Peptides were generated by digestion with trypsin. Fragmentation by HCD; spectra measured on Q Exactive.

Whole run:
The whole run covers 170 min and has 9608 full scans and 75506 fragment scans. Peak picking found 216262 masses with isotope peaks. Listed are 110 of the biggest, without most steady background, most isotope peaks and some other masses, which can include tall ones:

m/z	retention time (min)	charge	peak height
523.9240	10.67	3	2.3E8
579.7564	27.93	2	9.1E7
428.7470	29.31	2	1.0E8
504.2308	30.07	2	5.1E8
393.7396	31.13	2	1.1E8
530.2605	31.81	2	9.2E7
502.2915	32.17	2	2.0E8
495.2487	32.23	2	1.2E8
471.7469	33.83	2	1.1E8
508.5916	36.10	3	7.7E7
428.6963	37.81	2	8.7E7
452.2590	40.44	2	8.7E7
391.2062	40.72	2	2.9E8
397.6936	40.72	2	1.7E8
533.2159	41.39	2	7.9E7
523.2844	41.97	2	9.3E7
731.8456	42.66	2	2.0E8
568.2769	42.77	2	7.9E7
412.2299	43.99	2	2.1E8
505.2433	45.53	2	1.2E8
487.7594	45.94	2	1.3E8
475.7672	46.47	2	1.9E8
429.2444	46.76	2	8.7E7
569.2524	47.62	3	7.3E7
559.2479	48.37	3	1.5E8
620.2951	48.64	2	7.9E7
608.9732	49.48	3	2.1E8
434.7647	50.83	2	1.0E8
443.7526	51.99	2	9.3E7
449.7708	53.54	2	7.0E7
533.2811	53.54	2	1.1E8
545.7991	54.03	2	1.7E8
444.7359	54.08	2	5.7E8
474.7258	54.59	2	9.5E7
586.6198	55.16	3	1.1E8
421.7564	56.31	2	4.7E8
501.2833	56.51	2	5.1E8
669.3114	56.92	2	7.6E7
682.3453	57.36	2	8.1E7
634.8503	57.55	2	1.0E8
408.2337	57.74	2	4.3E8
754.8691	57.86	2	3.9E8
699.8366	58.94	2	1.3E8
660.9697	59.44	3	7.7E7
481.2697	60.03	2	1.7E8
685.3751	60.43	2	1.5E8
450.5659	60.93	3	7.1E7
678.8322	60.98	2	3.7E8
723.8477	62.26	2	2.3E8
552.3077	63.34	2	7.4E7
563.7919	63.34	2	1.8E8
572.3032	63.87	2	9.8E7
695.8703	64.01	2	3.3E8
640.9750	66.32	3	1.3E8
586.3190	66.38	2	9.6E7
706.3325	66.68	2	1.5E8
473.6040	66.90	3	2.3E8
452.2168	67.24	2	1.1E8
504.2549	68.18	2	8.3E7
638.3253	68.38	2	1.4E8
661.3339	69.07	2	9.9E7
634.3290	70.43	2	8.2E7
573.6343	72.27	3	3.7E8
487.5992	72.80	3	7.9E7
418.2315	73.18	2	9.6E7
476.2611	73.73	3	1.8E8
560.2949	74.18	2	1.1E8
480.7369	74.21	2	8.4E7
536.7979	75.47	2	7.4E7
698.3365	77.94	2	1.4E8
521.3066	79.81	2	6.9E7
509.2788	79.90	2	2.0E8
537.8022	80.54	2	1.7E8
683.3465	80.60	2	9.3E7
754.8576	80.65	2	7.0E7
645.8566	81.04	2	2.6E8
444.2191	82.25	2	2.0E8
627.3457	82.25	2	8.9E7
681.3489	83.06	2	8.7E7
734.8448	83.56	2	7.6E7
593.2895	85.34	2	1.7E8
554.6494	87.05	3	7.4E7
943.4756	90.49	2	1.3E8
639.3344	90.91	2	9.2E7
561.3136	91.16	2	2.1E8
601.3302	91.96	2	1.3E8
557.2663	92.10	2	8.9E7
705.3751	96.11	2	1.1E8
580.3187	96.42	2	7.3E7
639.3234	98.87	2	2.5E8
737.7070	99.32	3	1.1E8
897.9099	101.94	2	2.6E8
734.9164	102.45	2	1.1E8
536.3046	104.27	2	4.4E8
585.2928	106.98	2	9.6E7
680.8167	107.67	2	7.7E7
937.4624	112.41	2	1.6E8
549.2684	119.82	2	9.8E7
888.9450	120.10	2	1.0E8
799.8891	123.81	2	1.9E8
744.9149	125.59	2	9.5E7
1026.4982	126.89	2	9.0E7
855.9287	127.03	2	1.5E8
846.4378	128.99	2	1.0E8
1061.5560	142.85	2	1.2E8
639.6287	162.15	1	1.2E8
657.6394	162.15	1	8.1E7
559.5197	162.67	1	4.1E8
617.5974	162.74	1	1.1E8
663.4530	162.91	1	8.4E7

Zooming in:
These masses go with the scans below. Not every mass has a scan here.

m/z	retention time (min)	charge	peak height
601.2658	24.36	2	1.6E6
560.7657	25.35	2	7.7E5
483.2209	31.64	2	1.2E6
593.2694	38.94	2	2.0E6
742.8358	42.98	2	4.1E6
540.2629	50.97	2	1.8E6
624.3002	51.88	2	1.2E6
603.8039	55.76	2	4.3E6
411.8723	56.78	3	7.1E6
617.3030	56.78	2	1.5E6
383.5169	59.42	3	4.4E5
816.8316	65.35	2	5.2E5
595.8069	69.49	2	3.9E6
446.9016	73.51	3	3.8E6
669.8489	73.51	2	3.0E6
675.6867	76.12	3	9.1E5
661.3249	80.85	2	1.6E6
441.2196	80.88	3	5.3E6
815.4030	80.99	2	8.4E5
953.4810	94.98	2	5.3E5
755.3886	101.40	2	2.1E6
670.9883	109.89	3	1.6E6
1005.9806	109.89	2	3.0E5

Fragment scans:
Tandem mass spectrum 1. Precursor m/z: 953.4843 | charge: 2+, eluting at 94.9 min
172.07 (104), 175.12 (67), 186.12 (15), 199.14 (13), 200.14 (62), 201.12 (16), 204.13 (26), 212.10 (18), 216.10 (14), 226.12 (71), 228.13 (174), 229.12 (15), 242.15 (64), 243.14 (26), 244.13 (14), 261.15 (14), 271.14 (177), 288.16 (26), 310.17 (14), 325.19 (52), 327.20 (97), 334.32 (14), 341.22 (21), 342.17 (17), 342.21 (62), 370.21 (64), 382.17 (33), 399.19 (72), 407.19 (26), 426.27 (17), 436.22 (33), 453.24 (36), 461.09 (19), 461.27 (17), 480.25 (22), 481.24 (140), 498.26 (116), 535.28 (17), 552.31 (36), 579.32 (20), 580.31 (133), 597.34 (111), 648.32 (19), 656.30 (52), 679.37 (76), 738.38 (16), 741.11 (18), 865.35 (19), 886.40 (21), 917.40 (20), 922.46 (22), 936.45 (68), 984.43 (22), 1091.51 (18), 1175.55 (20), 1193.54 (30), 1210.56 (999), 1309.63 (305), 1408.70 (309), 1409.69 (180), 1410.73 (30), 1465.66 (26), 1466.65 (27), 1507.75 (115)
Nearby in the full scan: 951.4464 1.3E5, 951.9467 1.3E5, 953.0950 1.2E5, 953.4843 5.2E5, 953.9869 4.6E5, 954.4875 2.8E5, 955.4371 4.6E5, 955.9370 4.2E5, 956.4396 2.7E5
Peak annotations: 175.12: y1 +R, 656.30: y6, 1210.56: y11, 1309.63: y12 +V, 1408.70: y13 +V, 1507.75: y14 +V, 172.07: b2 +GN, 271.14: b3 +V, 399.19: b4 +Q, 498.26: b5 +V, 597.34: b6 +V, 1193.54: y11-NH3, 382.17: b4-NH3, 480.25: b5-H2O, 481.24: b5-NH3, 579.32: b6-H2O, 580.31: b6-NH3, 679.37: b7-NH3, 243.14: a3, 199.14: VV internal, 200.14: VQ-CO internal, 212.10: PN internal, 228.13: VQ internal, 325.19: PNL internal, 327.20: VQV internal, 342.17: NVQ internal, 426.27: VQVV internal
Match: GNVQVVVPNLTESYGSSR (near certain)

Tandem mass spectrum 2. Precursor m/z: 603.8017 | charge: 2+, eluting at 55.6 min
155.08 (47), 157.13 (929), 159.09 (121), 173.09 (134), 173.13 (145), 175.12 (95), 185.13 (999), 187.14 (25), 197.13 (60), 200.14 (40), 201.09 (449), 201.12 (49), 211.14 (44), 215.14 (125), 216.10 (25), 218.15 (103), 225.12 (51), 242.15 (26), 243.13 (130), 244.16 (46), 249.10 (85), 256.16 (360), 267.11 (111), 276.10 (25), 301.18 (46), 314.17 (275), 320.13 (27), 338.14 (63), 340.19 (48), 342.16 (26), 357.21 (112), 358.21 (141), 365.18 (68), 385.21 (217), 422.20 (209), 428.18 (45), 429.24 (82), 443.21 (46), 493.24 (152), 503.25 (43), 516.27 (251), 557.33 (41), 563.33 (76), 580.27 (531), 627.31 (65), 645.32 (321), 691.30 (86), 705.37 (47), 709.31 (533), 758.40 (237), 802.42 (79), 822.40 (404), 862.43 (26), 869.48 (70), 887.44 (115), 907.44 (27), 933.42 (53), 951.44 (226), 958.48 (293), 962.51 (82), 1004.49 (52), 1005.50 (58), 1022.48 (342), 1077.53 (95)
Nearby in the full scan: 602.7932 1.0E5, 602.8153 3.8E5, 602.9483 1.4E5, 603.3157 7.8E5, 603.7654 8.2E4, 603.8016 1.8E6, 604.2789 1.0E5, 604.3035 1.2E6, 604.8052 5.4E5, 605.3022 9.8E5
Peak annotations: 218.15: y2 +AK, 365.18: y3 +M[Oxidation], 422.20: y4 +G, 580.27: y6 +GT, 709.31: y7 +E, 822.40: y8 +L, 951.44: y9 +E, 1022.48: y10 +A, 185.13: b2 +AL, 256.16: b3 +A, 385.21: b4 +E, 200.14: y2-H2O, 201.12: y2-NH3, 301.18: y3-CH4SO, 358.21: y4-CH4SO, 516.27: y6-CH4SO, 645.32: y7-CH4SO, 691.30: y7-H2O, 758.40: y8-CH4SO, 887.44: y9-CH4SO, 933.42: y9-H2O, 958.48: y10-CH4SO, 157.13: a2, 357.21: a4, 173.09: AE-CO internal, 201.09: AE internal, 215.14: EL-CO internal, 216.10: GTG internal, 225.12: EL-H2O internal, 243.13: EL internal, 276.10: GM[Oxidation]A internal, 314.17: LAE internal, 443.21: AELE internal
Match: ALAELEGTGM[Oxidation]AK (very likely)

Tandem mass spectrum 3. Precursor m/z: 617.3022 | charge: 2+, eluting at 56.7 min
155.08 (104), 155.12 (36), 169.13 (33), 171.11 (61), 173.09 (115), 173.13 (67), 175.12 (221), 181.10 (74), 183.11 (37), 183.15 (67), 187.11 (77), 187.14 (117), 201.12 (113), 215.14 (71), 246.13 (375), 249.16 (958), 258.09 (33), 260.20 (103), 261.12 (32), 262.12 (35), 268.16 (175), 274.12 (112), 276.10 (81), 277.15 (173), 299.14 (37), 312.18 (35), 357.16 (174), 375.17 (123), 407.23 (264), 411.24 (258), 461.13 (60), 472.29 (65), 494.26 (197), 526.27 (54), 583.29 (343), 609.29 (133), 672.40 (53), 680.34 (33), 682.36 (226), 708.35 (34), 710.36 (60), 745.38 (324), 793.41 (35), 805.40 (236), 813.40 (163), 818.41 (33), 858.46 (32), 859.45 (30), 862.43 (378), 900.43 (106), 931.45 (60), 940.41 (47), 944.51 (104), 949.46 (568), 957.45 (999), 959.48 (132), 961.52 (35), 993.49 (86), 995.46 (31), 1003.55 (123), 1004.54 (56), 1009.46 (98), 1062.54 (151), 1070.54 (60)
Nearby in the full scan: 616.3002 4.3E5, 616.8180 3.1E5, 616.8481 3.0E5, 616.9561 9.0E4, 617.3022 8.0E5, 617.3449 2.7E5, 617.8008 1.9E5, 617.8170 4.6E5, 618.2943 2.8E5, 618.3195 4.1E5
Peak annotations: 175.12: y1 +R, 312.18: y2 +H, 411.24: y3 +V, 526.27: y4 +D, 583.29: y5 +G, 682.36: y6 +V, 813.40: y7 +M, 900.43: y8 +S, 957.45: y9 +G, 1070.54: y10 +I, 277.15: b2 +YI, 940.41: y9-NH3, 249.16: a2, 258.09: GSM-H2O internal, 276.10: GSM internal, 375.17: GSMV internal
Match: YIGSMVGDVHR (very likely)

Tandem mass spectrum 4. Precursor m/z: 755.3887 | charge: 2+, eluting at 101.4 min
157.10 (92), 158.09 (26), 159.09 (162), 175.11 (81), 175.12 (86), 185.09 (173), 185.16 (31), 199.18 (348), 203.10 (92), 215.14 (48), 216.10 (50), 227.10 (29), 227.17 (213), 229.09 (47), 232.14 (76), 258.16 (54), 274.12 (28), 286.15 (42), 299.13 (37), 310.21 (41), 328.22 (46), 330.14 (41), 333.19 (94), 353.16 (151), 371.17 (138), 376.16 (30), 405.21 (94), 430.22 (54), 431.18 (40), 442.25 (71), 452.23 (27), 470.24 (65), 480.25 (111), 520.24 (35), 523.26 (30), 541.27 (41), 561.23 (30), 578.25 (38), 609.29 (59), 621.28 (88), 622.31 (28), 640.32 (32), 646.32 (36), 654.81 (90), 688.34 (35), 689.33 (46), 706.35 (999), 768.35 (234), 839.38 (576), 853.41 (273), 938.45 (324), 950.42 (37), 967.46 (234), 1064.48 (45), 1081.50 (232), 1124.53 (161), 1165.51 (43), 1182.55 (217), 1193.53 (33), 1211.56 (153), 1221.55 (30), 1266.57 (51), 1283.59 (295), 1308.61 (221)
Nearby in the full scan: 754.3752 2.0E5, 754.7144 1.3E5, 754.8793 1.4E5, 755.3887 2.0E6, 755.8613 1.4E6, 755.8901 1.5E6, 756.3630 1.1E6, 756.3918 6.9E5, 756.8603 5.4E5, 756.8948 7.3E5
Peak annotations: 175.12: y1 +R, 232.14: y2 +G, 333.19: y3 +T, 480.25: y4 +F, 609.29: y5 +E, 706.35: y6 +P, 853.41: y7 +F, 967.46: y8 +N, 1081.50: y9 +N, 1182.55: y10 +T, 1283.59: y11 +T, 227.17: b2 +LL, 328.22: b3 +T, 158.09: y1-NH3, 689.33: y6-NH3, 950.42: y8-NH3, 1064.48: y9-NH3, 1165.51: y10-NH3, 1266.57: y11-NH3, 310.21: b3-H2O, 640.32: b6-NH3, 199.18: a2, 215.14: LT internal, 216.10: TN internal, 227.10: PE internal, 229.09: NN internal, 330.14: TNN internal, 376.16: NNF internal, 430.22: LTTN internal, 431.18: TTNN internal
Match: LLTTNNFPEFTGR (near certain)
Another precursor seems to contribute: TTPSWVAFTESER [z=2] - 203.10: b2, 621.28: y5, 768.35: y6, 839.38: y7, 938.45: y8, 1124.53: y9, 1211.56: y10, 1308.61: y11

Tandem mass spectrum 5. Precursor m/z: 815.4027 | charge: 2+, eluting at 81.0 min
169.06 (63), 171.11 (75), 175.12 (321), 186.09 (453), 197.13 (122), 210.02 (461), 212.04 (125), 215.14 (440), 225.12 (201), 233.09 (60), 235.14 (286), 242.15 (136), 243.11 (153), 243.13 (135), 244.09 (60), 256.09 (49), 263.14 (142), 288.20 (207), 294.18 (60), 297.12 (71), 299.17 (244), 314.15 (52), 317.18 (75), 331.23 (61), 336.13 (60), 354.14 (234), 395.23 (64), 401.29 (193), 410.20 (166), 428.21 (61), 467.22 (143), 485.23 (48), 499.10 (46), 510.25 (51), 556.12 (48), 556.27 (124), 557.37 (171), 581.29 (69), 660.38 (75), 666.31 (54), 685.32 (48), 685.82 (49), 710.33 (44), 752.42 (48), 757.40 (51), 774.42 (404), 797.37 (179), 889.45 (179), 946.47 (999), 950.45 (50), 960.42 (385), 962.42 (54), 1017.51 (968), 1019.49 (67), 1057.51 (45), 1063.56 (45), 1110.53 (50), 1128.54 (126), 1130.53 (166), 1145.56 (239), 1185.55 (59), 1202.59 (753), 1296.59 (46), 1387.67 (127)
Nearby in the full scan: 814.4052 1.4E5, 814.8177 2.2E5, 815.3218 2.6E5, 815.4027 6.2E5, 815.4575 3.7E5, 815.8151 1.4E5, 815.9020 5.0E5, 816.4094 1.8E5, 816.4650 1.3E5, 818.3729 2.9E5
Peak annotations: 175.12: y1 +R, 288.20: y2 +L, 401.29: y3 +L, 557.37: y5 +GV, 660.38: y6 +C, 774.42: y7 +N, 889.45: y8 +D, 946.47: y9 +G, 1017.51: y10 +A, 1145.56: y11 +Q, 1202.59: y12 +G, 1387.67: y14 +GQ, 243.13: b2 +EL, 428.21: b4 +GQ, 485.23: b5 +G, 757.40: y7-NH3, 1128.54: y11-NH3, 685.82: y14-NH3^2, 225.12: b2-H2O, 410.20: b4-H2O, 467.22: b5-H2O, 215.14: a2, 171.11: LG internal, 186.09: GQ internal, 243.11: GQG internal, 244.09: AGD internal, 299.17: LGQ internal, 314.15: QGQ internal
Match: ELGQGQAGDNCGVLLR (near certain)

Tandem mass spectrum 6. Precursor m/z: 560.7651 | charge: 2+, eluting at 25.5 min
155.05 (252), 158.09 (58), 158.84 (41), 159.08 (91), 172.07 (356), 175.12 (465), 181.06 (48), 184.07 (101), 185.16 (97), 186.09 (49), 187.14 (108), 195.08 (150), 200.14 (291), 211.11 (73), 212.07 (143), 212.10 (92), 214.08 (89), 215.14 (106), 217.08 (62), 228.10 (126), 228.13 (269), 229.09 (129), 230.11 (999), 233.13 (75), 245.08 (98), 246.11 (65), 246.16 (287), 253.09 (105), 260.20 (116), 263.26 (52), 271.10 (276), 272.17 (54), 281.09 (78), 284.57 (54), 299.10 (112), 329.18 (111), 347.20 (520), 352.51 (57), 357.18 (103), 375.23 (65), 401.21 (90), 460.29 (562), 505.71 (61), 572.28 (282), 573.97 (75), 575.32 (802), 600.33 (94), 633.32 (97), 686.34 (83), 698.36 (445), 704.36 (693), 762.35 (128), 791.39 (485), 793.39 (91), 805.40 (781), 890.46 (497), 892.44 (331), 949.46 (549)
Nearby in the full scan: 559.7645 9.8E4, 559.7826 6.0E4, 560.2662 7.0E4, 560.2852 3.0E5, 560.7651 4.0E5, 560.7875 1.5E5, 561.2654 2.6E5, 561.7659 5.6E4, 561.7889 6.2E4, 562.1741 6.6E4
Peak annotations: 175.12: y1 +R, 246.16: y2 +A, 347.20: y3 +T, 460.29: y4 +I, 575.32: y5 +D, 704.36: y6 +E, 805.40: y7 +T, 892.44: y8 +S, 949.46: y9 +G, 172.07: b2 +GN, 229.09: b3 +G, 158.09: y1-NH3, 686.34: y6-H2O, 155.05: b2-NH3, 212.07: b3-NH3, 299.10: b4-NH3, 187.14: IT-CO internal, 215.14: IT internal, 217.08: ED-CO internal, 228.10: GST-H2O internal, 245.08: ED internal, 246.11: GST internal
Match: GNGSTEDITAR (near certain)

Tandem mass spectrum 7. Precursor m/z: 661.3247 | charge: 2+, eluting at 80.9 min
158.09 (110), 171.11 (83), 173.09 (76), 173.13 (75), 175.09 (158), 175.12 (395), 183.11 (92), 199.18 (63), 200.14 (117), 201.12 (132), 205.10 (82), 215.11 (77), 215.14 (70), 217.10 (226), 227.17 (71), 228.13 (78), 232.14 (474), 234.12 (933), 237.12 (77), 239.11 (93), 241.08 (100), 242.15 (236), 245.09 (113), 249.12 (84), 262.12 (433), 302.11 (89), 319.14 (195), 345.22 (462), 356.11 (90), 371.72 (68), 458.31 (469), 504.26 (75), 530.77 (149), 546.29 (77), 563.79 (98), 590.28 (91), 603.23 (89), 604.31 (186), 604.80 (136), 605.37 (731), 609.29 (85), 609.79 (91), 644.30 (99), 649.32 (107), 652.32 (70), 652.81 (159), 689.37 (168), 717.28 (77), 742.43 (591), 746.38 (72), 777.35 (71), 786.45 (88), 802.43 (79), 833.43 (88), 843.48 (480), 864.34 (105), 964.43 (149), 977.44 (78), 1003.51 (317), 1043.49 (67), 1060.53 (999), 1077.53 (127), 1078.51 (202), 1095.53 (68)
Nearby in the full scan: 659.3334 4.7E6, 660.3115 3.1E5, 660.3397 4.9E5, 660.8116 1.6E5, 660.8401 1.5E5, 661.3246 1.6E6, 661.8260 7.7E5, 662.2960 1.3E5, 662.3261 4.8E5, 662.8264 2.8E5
Peak annotations: 175.12: y1 +R, 232.14: y2 +G, 345.22: y3 +I, 458.31: y4 +I, 605.37: y5 +F, 742.43: y6 +H, 371.72: y6^2, 843.48: y7 +T, 1003.51: y8 +C[Carbamidomethyl], 1060.53: y9 +G, 530.77: y9^2, 604.31: y10^2 +F, 262.12: b2 +NF, 319.14: b3 +G, 864.34: b7, 158.09: y1-NH3, 215.11: y2-NH3, 1043.49: y9-NH3, 245.09: b2-NH3, 302.11: b3-NH3, 234.12: a2, 652.32: prec-H2O^2, 652.81: prec-NH3^2, 171.11: IG internal, 199.18: II-CO internal, 205.10: FG internal, 227.17: II internal, 239.11: TH internal
Match: NFGC[Carbamidomethyl]THFIIGR (near certain)

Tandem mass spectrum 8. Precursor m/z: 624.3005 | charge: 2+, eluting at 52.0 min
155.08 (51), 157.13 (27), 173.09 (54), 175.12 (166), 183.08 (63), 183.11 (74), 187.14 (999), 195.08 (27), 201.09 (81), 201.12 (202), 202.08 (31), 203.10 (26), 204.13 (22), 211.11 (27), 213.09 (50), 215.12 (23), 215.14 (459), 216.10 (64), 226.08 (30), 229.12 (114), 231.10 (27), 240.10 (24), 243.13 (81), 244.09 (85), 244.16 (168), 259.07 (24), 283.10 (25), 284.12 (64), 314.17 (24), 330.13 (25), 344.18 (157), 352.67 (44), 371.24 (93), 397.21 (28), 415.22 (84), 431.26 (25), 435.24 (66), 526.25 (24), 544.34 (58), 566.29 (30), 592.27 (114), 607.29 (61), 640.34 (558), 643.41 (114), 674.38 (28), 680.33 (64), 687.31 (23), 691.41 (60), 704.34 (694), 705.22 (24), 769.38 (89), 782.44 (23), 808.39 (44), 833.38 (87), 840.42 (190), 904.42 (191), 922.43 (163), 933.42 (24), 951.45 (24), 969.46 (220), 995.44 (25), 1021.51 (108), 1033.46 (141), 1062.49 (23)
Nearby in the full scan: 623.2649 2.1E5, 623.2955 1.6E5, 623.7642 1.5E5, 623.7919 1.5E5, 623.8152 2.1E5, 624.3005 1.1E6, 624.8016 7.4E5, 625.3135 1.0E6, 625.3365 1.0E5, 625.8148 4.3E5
Peak annotations: 175.12: y1 +R, 435.24: y3 +M[Oxidation]I, 607.29: y5 +GD, 704.34: y6 +P, 352.67: y6^2, 833.38: y7 +E, 904.42: y8 +A, 1033.46: y9 +E, 215.14: b2 +TL, 344.18: b3 +E, 415.22: b4 +A, 371.24: y3-CH4SO, 640.34: y6-CH4SO, 687.31: y6-NH3, 769.38: y7-CH4SO, 840.42: y8-CH4SO, 969.46: y9-CH4SO, 397.21: b4-H2O, 526.25: b5-H2O, 187.14: a2, 155.08: PG internal, 173.09: EA-CO internal, 183.08: EA-H2O internal, 201.09: EA internal, 243.13: LE internal, 284.12: EPG internal, 314.17: LEA internal, 330.13: EAE internal
Match: TLEAEPGDM[Oxidation]IR (near certain)

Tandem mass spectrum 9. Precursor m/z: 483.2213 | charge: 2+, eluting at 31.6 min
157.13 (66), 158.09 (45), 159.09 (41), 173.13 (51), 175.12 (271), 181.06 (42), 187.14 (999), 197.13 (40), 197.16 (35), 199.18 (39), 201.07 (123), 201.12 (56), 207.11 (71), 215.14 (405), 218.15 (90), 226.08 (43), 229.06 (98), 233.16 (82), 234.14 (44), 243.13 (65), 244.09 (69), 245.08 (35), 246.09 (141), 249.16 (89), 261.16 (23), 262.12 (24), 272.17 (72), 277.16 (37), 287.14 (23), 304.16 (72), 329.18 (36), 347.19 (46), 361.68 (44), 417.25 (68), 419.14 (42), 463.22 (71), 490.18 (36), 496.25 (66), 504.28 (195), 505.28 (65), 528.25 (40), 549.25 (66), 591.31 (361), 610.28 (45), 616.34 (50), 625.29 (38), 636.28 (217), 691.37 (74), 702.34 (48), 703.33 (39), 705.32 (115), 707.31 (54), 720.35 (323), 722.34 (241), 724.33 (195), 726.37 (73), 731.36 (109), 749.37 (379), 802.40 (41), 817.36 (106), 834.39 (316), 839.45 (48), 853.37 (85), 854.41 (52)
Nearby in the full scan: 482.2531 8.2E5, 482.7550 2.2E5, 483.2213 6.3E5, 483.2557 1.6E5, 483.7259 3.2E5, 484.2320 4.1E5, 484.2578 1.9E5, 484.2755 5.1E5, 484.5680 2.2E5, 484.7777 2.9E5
Peak annotations: -
Match: unidentified

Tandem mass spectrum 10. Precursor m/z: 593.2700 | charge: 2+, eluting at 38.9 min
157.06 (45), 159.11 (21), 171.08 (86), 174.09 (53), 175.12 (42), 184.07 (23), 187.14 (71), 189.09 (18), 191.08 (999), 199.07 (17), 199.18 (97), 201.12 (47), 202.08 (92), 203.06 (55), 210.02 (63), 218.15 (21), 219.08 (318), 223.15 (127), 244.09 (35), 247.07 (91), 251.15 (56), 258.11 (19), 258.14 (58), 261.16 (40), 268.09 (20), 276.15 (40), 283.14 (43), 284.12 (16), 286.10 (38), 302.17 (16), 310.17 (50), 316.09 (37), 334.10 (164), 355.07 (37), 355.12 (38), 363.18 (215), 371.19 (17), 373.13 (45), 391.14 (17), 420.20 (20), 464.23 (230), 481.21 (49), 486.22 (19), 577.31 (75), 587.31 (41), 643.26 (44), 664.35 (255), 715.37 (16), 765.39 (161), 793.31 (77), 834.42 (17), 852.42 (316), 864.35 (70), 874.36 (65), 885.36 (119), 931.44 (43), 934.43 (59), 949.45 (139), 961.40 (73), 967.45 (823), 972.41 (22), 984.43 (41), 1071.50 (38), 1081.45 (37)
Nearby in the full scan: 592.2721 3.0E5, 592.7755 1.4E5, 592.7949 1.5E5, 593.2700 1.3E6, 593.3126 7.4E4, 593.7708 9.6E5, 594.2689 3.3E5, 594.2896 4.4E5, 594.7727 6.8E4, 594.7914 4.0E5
Peak annotations: 276.15: y2 +EK, 363.18: y3 +S, 464.23: y4 +T, 577.31: y5 +L, 664.35: y6 +S, 765.39: y7 +T, 852.42: y8 +S, 967.45: y9 +D, 219.08: b2 +SM, 334.10: b3 +D, 258.14: y2-H2O, 834.42: y8-H2O, 949.45: y9-H2O, 316.09: b3-H2O, 191.08: a2, 171.08: ST-H2O internal, 189.09: ST internal, 201.12: SL internal, 203.06: DS internal, 247.07: MD internal, 302.17: TSL internal, 391.14: DSTS internal
Match: SMDSTSLTSEK (near certain)

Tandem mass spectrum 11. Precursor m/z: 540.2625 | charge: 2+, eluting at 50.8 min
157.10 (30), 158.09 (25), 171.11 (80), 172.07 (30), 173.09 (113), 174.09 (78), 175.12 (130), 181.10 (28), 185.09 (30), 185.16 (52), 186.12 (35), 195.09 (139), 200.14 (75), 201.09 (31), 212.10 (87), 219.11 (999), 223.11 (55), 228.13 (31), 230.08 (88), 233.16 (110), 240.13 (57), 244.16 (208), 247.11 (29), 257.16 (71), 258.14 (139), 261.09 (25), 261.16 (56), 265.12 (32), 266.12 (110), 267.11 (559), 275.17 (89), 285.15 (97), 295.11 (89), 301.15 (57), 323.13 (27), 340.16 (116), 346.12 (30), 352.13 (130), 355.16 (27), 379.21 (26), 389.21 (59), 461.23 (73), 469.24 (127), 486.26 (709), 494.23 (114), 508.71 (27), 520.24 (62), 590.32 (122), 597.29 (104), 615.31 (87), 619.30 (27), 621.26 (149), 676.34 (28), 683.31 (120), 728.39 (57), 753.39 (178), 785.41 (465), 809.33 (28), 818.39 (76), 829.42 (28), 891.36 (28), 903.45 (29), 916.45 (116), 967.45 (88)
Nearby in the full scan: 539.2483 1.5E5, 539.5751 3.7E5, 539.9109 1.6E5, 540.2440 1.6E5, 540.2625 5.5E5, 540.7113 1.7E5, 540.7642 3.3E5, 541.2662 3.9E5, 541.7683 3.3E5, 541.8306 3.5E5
Peak annotations: 275.17: y2 +QK, 389.21: y3 +N, 486.26: y4 +P, 615.31: y5 +E, 728.39: y6 +L, 785.41: y7 +G, 916.45: y8 +M, 295.11: b2 +YM, 352.13: b3 +G, 257.16: y2-H2O, 258.14: y2-NH3, 469.24: y4-NH3, 597.29: y5-H2O, 267.11: a2, 340.16: PNQ internal
Match: YMGLEPNQK (near certain)

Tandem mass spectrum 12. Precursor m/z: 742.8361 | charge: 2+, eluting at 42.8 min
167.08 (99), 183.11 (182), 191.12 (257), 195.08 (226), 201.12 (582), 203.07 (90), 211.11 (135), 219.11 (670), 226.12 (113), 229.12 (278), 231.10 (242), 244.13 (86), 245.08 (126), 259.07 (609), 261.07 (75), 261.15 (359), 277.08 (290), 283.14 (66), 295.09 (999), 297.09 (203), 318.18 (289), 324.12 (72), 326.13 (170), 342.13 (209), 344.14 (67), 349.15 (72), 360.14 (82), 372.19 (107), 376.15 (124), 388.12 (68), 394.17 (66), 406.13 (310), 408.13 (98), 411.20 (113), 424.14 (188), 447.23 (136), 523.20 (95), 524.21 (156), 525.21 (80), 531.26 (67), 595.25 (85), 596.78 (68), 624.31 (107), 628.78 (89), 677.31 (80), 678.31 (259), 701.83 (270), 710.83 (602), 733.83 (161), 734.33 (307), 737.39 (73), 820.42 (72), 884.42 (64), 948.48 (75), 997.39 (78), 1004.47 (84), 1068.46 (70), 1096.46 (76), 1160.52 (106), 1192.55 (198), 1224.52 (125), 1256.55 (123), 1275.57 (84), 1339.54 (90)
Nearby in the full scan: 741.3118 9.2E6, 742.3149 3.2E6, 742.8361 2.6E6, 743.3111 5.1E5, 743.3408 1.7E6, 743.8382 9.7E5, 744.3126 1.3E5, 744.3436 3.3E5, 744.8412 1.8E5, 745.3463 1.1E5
Peak annotations: -
Match: no peptide assigned

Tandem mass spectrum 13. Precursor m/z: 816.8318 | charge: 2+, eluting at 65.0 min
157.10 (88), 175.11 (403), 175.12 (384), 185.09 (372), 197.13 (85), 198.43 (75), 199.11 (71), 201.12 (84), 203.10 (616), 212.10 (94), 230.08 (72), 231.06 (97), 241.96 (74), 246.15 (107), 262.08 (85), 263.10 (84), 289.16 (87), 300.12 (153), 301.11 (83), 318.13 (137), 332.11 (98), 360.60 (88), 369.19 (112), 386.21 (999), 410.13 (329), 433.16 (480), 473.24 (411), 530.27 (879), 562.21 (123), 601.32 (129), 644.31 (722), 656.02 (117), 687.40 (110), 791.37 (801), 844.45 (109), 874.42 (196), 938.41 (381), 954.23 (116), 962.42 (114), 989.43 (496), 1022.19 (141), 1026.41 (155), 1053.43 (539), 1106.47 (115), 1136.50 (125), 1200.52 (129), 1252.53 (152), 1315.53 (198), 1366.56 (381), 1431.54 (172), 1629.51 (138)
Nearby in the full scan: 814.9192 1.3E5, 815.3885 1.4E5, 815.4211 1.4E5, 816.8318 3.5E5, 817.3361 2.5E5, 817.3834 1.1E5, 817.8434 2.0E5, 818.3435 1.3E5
Peak annotations: 175.12: y1 +R, 289.16: y2 +N, 386.21: y3 +P, 473.24: y4 +S, 530.27: y5 +G, 644.31: y6 +N, 791.37: y7 +F, 938.41: y8 +M[Oxidation], 1053.43: y9 +D, 1200.52: y10 +F, 1315.53: y11 +D, 203.10: b2 +TT, 318.13: b3 +D, 433.16: b4 +D, 369.19: y3-NH3, 989.43: y9-CH4SO, 1366.56: y12-CH4SO, 185.09: b2-H2O, 300.12: b3-H2O, 562.21: b5-H2O, 175.11: a2, 212.10: PN internal, 231.06: DD internal, 263.10: DF internal, 332.11: TDD internal, 410.13: FDM[Oxidation] internal
Match: TTDDFDM[Oxidation]FNGSPNR (near certain)

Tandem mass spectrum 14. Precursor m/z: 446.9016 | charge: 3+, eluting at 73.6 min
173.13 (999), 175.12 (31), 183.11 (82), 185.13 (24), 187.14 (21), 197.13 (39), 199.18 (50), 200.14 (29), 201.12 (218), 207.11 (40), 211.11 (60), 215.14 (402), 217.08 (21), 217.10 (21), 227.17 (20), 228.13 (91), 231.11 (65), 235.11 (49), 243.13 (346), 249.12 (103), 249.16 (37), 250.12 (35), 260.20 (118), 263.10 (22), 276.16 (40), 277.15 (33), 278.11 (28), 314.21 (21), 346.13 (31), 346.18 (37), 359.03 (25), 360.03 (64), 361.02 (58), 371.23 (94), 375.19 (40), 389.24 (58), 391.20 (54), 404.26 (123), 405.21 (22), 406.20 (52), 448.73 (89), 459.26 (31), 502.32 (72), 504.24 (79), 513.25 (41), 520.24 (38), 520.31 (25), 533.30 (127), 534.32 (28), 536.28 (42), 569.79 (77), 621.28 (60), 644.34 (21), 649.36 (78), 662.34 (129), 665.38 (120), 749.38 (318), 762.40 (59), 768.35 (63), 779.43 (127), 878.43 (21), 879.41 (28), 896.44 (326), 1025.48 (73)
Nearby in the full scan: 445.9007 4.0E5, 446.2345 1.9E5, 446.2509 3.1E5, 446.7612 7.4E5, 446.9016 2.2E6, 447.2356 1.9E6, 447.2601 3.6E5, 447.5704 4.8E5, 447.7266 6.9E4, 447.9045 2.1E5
Peak annotations: 404.26: y3 +TRK, 533.30: y4 +E, 662.34: y5 +E, 749.38: y6 +S, 375.19: y6^2, 896.44: y7 +F, 448.73: y7^2, 1025.48: y8 +E, 513.25: y8^2, 569.79: y9^2 +I, 201.12: b2 +SL, 314.21: b3 +I, 644.34: y5-H2O, 878.43: y7-H2O, 879.41: y7-NH3, 504.24: y8-H2O^2, 183.11: b2-H2O, 173.13: a2, 199.18: LI-CO internal, 207.11: FS-CO internal, 215.14: IE-CO internal, 217.08: SE internal, 217.10: FS-H2O internal, 227.17: LI internal, 235.11: FS internal, 243.13: IE internal
Match: SLIEFSEETRK (near certain)

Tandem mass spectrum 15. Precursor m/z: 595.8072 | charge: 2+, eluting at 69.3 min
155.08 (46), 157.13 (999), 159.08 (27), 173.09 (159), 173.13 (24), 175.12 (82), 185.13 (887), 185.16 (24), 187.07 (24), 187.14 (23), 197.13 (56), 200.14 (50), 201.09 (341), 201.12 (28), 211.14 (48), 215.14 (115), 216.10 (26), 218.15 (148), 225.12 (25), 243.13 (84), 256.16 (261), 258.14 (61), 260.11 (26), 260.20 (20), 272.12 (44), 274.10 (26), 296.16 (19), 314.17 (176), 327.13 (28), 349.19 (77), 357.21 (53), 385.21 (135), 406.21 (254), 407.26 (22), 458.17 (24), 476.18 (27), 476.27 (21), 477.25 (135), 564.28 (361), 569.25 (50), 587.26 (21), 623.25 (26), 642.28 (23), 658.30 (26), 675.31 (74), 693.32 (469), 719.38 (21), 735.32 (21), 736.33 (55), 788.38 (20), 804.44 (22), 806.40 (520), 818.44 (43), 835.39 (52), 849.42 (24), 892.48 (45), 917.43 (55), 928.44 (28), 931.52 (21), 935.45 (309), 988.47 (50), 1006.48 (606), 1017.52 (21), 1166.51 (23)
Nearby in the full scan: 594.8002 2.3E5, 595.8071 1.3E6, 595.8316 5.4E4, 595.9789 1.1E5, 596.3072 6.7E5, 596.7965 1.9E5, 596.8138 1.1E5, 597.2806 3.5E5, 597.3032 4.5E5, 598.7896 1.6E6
Relative to scan 2, the neutral mass is about 15.99 Da lighter. Recurring here: scan 2's b2, b3, b4 and y2. Shifted by that mass: scan 2's y3 to 349.19, y4 to 406.21, y6 to 564.28, y7 to 693.32, y8 to 806.40.
Peak annotations: 218.15: y2 +AK, 349.19: y3 +M, 406.21: y4 +G, 564.28: y6 +GT, 693.32: y7 +E, 806.40: y8 +L, 935.45: y9 +E, 1006.48: y10 +A, 185.13: b2 +AL, 256.16: b3 +A, 385.21: b4 +E, 200.14: y2-H2O, 201.12: y2-NH3, 675.31: y7-H2O, 917.43: y9-H2O, 988.47: y10-H2O, 157.13: a2, 357.21: a4, 159.08: GT internal, 173.09: AE-CO internal, 187.07: EG internal, 201.09: AE internal, 215.14: EL-CO internal, 216.10: GTG internal, 225.12: EL-H2O internal, 243.13: EL internal, 260.11: GMA internal, 296.16: LAE-H2O internal, 314.17: LAE internal
Match: ALAELEGTGMAK (near certain)

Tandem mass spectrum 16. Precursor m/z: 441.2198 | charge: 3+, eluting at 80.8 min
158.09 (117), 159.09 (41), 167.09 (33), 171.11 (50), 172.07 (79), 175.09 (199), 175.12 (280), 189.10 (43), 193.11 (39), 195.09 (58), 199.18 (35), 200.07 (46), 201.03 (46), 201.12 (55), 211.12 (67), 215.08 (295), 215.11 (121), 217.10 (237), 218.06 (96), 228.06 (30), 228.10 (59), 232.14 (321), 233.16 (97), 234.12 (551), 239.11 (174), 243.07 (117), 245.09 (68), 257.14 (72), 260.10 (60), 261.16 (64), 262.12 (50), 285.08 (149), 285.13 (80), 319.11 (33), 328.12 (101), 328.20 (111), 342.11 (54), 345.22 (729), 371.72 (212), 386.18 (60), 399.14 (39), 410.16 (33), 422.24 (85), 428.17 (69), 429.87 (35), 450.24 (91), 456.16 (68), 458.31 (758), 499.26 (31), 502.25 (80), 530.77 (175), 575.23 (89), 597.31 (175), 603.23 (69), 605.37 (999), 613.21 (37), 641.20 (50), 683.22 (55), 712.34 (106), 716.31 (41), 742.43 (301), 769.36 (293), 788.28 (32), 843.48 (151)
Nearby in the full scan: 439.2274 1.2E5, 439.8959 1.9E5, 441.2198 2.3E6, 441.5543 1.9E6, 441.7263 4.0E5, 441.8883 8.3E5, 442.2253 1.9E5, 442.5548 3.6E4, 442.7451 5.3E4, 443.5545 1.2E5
The same neutral mass as scan 7, at another charge and at about the same time. Recurring here: that scan's y2, y3, y4, y5, y6, y6^2, y7 and y9^2.
Peak annotations: 175.12: y1 +R, 232.14: y2 +G, 345.22: y3 +I, 458.31: y4 +I, 605.37: y5 +F, 742.43: y6 +H, 371.72: y6^2, 843.48: y7 +T, 422.24: y7^2, 502.25: y8^2 +C[Carbamidomethyl], 530.77: y9^2 +G, 262.12: b2 +NF, 158.09: y1-NH3, 215.11: y2-NH3, 328.20: y3-NH3, 245.09: b2-NH3, 234.12: a2, 171.11: IG internal, 211.12: TH-CO internal, 218.06: GC[Carbamidomethyl] internal, 233.16: FI-CO internal, 239.11: TH internal, 257.14: HF-CO internal, 261.16: FI internal, 285.13: HF internal, 386.18: THF internal, 399.14: C[Carbamidomethyl]TH internal, 456.16: GC[Carbamidomethyl]TH internal, 499.26: THFI internal
Match: NFGC[Carbamidomethyl]THFIIGR (near certain)

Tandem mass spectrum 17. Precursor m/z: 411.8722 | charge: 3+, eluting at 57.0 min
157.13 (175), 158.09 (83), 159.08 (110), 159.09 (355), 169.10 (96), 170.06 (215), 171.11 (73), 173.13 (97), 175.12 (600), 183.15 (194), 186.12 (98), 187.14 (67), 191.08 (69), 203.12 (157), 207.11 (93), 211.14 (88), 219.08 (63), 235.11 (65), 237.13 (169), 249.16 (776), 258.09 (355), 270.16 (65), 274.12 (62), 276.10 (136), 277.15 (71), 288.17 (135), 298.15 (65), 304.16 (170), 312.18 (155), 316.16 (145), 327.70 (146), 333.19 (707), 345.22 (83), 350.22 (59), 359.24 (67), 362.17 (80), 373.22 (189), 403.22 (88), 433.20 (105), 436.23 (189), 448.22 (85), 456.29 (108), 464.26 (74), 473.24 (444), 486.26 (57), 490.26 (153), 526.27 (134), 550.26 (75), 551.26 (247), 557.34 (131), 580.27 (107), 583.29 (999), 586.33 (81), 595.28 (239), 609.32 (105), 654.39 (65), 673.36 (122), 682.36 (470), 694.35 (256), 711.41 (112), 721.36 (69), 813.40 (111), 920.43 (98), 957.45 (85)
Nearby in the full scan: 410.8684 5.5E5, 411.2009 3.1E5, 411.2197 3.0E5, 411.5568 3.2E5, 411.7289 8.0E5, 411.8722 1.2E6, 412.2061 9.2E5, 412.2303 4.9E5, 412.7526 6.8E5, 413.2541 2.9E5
The same neutral mass as scan 3, at another charge and at about the same time. Shared peaks include scan 3's b2, y1, y2, y4, y5, y6, y7 and y9.
Peak annotations: 175.12: y1 +R, 312.18: y2 +H, 526.27: y4 +DV, 583.29: y5 +G, 682.36: y6 +V, 813.40: y7 +M, 957.45: y9 +GS, 277.15: b2 +YI, 158.09: y1-NH3, 316.16: b3-H2O, 249.16: a2, 258.09: GSM-H2O internal, 276.10: GSM internal
Match: YIGSMVGDVHR (near certain)

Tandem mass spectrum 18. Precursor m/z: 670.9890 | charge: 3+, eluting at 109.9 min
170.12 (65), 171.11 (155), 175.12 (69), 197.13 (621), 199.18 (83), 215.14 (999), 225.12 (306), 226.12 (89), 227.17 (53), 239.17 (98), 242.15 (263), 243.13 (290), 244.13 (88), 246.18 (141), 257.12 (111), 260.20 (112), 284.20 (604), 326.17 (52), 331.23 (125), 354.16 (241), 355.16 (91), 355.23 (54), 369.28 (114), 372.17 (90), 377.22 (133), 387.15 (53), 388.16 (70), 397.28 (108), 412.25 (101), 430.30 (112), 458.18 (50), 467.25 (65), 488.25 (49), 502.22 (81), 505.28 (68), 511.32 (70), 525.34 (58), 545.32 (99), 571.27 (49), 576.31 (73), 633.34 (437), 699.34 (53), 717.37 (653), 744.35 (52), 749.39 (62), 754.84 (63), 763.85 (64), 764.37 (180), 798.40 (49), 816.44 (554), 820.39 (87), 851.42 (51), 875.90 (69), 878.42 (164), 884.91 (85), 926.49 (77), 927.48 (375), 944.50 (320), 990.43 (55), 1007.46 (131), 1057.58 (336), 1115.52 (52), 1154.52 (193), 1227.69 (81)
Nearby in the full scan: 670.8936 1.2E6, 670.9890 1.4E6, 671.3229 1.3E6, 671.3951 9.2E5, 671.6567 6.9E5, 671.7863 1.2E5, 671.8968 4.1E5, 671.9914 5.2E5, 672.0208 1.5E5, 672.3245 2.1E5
Peak annotations: 246.18: y2 +VK, 377.22: y3 +M, 505.28: y4 +Q, 576.31: y5 +A, 633.34: y6 +G, 764.37: y7 +M, 878.42: y8 +N, 1007.46: y9 +E, 1154.52: y10 +F, 699.34: y12^2 +DK, 763.85: y13^2 +E, 820.39: y14^2 +L, 884.91: y15^2 +E, 243.13: b2 +EI, 372.17: b3 +E, 488.25: y4-NH3, 990.43: y9-NH3, 754.84: y13-H2O^2, 875.90: y15-H2O^2, 225.12: b2-H2O, 354.16: b3-H2O, 467.25: b4-H2O, 1115.52: b9-H2O, 215.14: a2, 257.12: GAQ internal, 388.16: MGAQ internal
Match: EIELEDKFENMGAQMVK (near certain)

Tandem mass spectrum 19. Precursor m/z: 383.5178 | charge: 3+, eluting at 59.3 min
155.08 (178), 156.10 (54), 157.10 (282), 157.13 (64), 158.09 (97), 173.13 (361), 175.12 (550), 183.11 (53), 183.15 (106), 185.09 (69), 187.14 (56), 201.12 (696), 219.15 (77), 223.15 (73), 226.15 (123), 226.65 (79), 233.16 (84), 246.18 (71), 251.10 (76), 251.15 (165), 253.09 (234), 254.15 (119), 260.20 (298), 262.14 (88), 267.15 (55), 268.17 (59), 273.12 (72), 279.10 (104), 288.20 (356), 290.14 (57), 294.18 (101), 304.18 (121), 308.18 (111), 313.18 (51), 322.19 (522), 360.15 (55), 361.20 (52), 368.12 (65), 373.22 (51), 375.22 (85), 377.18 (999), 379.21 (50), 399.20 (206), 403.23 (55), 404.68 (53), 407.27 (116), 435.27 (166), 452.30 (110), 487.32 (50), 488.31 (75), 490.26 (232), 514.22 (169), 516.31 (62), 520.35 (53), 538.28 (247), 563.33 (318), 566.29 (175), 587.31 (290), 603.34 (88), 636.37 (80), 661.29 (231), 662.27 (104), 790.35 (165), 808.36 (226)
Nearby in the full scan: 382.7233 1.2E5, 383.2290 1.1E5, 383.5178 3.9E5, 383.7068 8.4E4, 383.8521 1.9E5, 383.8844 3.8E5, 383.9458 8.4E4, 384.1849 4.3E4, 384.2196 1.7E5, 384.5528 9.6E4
Peak annotations: 262.14: y2 +DK, 399.20: y3 +H, 514.22: y4 +D, 661.29: y5 +F, 808.36: y6 +F, 404.68: y6^2, 185.09: b2 +SP, 790.35: y6-H2O, 157.10: a2
Match: SPGVFFDHDK (very likely)

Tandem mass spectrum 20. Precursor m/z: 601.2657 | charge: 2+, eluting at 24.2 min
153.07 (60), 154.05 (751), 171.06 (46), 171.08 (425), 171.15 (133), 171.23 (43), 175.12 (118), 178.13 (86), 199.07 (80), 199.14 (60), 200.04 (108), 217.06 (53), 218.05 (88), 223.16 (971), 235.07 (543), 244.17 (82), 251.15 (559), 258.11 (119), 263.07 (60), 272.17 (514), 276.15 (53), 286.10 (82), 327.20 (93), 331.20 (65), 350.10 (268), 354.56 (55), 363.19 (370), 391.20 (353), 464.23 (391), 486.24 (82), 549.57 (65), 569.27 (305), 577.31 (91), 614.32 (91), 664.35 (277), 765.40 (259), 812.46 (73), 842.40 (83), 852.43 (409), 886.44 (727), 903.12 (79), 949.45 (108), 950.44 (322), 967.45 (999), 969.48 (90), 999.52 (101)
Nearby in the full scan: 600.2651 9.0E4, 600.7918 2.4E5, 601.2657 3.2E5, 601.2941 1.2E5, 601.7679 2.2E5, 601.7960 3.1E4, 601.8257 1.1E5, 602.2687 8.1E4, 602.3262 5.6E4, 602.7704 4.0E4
Relative to scan 10, the neutral mass is about 15.99 Da heavier. The peaks in common include that scan's y2, y3, y4, y5, y6, y7, y8 and y9. Shifted by that mass: that scan's b2 to 235.07, b3 to 350.10.
Peak annotations: 276.15: y2 +EK, 363.19: y3 +S, 464.23: y4 +T, 577.31: y5 +L, 664.35: y6 +S, 765.40: y7 +T, 852.43: y8 +S, 967.45: y9 +D, 235.07: b2 +SM[Oxidation], 350.10: b3 +D, 949.45: y9-H2O, 171.08: b2-CH4SO, 217.06: b2-H2O, 286.10: b3-CH4SO, 569.27: prec-CH4SO^2
Match: SM[Oxidation]DSTSLTSEK (near certain)

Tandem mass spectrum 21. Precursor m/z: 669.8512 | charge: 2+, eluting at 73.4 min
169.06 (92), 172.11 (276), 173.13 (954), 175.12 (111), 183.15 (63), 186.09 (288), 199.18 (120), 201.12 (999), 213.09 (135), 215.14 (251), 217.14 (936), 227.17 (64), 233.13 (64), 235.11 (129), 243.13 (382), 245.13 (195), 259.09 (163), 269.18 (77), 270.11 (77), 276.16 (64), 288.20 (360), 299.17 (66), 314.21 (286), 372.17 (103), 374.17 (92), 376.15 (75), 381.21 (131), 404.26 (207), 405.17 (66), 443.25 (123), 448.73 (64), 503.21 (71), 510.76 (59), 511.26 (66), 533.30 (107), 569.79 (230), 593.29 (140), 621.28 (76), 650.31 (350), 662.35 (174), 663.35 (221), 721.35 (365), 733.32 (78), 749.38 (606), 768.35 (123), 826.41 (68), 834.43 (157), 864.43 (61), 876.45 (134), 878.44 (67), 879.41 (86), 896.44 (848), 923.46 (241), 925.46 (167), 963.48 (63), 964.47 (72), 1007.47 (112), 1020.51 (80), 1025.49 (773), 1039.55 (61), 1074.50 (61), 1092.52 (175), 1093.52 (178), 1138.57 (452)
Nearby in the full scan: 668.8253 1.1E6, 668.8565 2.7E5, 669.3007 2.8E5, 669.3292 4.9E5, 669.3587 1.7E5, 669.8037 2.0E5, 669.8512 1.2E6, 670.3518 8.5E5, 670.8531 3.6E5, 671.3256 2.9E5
Same neutral mass as scan 14, in a different charge state and at about the same time. The peaks in common include that scan's y3, y4, y5, y6, y7, y7^2, y8 and y9^2.
Peak annotations: 404.26: y3 +TRK, 533.30: y4 +E, 662.35: y5 +E, 749.38: y6 +S, 896.44: y7 +F, 448.73: y7^2, 1025.49: y8 +E, 1138.57: y9 +I, 569.79: y9^2, 201.12: b2 +SL, 314.21: b3 +I, 443.25: b4 +E, 878.44: y7-H2O, 879.41: y7-NH3, 1007.47: y8-H2O, 173.13: a2, 199.18: LI-CO internal, 215.14: IE-CO internal, 227.17: LI internal, 235.11: FS internal, 243.13: IE internal, 259.09: EE internal
Match: SLIEFSEETRK (near certain)

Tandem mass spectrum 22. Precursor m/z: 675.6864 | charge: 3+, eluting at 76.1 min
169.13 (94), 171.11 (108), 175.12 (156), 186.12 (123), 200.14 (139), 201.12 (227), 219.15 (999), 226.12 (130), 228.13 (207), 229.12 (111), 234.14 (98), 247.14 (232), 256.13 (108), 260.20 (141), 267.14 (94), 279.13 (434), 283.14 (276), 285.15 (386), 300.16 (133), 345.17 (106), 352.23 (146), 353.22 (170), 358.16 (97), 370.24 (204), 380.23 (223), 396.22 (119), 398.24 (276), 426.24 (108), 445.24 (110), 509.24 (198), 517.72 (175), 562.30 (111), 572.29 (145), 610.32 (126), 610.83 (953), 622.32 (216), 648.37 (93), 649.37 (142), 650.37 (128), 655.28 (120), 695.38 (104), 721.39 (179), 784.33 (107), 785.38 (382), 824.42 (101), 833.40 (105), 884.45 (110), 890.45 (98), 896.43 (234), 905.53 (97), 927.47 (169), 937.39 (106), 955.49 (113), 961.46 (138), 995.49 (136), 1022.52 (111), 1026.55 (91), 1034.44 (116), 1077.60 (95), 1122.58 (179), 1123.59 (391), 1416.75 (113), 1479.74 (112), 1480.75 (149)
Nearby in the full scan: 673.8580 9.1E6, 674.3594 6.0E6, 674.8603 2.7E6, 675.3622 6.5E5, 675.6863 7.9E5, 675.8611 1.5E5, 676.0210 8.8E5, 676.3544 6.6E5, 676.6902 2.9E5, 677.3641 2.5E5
Peak annotations: 234.14: y2 +SK, 509.24: y4 +M[Oxidation]Q, 622.32: y5 +I, 785.38: y6 +Y, 884.45: y7 +V, 955.49: y8 +A, 1479.74: y13, 247.14: b2 +FV, 345.17: y3-NH3, 445.24: y4-CH4SO, 721.39: y6-CH4SO, 824.42: y15-NH3^2, 219.15: a2, 283.14: PQG internal, 300.16: NGK internal, 396.22: PQGI internal, 1480.75: y13 isotope
Match: FVNGKPQGIEAVYIM[Oxidation]QSK (very likely)

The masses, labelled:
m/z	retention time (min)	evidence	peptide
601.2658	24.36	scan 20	SM[Oxidation]DSTSLTSEK
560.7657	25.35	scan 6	GNGSTEDITAR
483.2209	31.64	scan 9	unknown
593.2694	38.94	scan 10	SMDSTSLTSEK
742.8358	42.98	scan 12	unknown
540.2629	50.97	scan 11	YMGLEPNQK
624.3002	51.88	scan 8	TLEAEPGDM[Oxidation]IR
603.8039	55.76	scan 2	ALAELEGTGM[Oxidation]AK
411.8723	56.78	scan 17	YIGSMVGDVHR
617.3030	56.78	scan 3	YIGSMVGDVHR
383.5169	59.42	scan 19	SPGVFFDHDK
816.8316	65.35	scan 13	TTDDFDM[Oxidation]FNGSPNR
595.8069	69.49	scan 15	ALAELEGTGMAK
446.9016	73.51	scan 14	SLIEFSEETRK
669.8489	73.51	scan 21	SLIEFSEETRK
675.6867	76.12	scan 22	FVNGKPQGIEAVYIM[Oxidation]QSK
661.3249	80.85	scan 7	NFGC[Carbamidomethyl]THFIIGR
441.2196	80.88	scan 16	NFGC[Carbamidomethyl]THFIIGR
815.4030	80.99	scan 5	ELGQGQAGDNCGVLLR
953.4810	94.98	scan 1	GNVQVVVPNLTESYGSSR
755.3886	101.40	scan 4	LLTTNNFPEFTGR
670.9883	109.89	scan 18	EIELEDKFENMGAQMVK
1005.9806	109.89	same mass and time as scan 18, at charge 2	EIELEDKFENMGAQMVK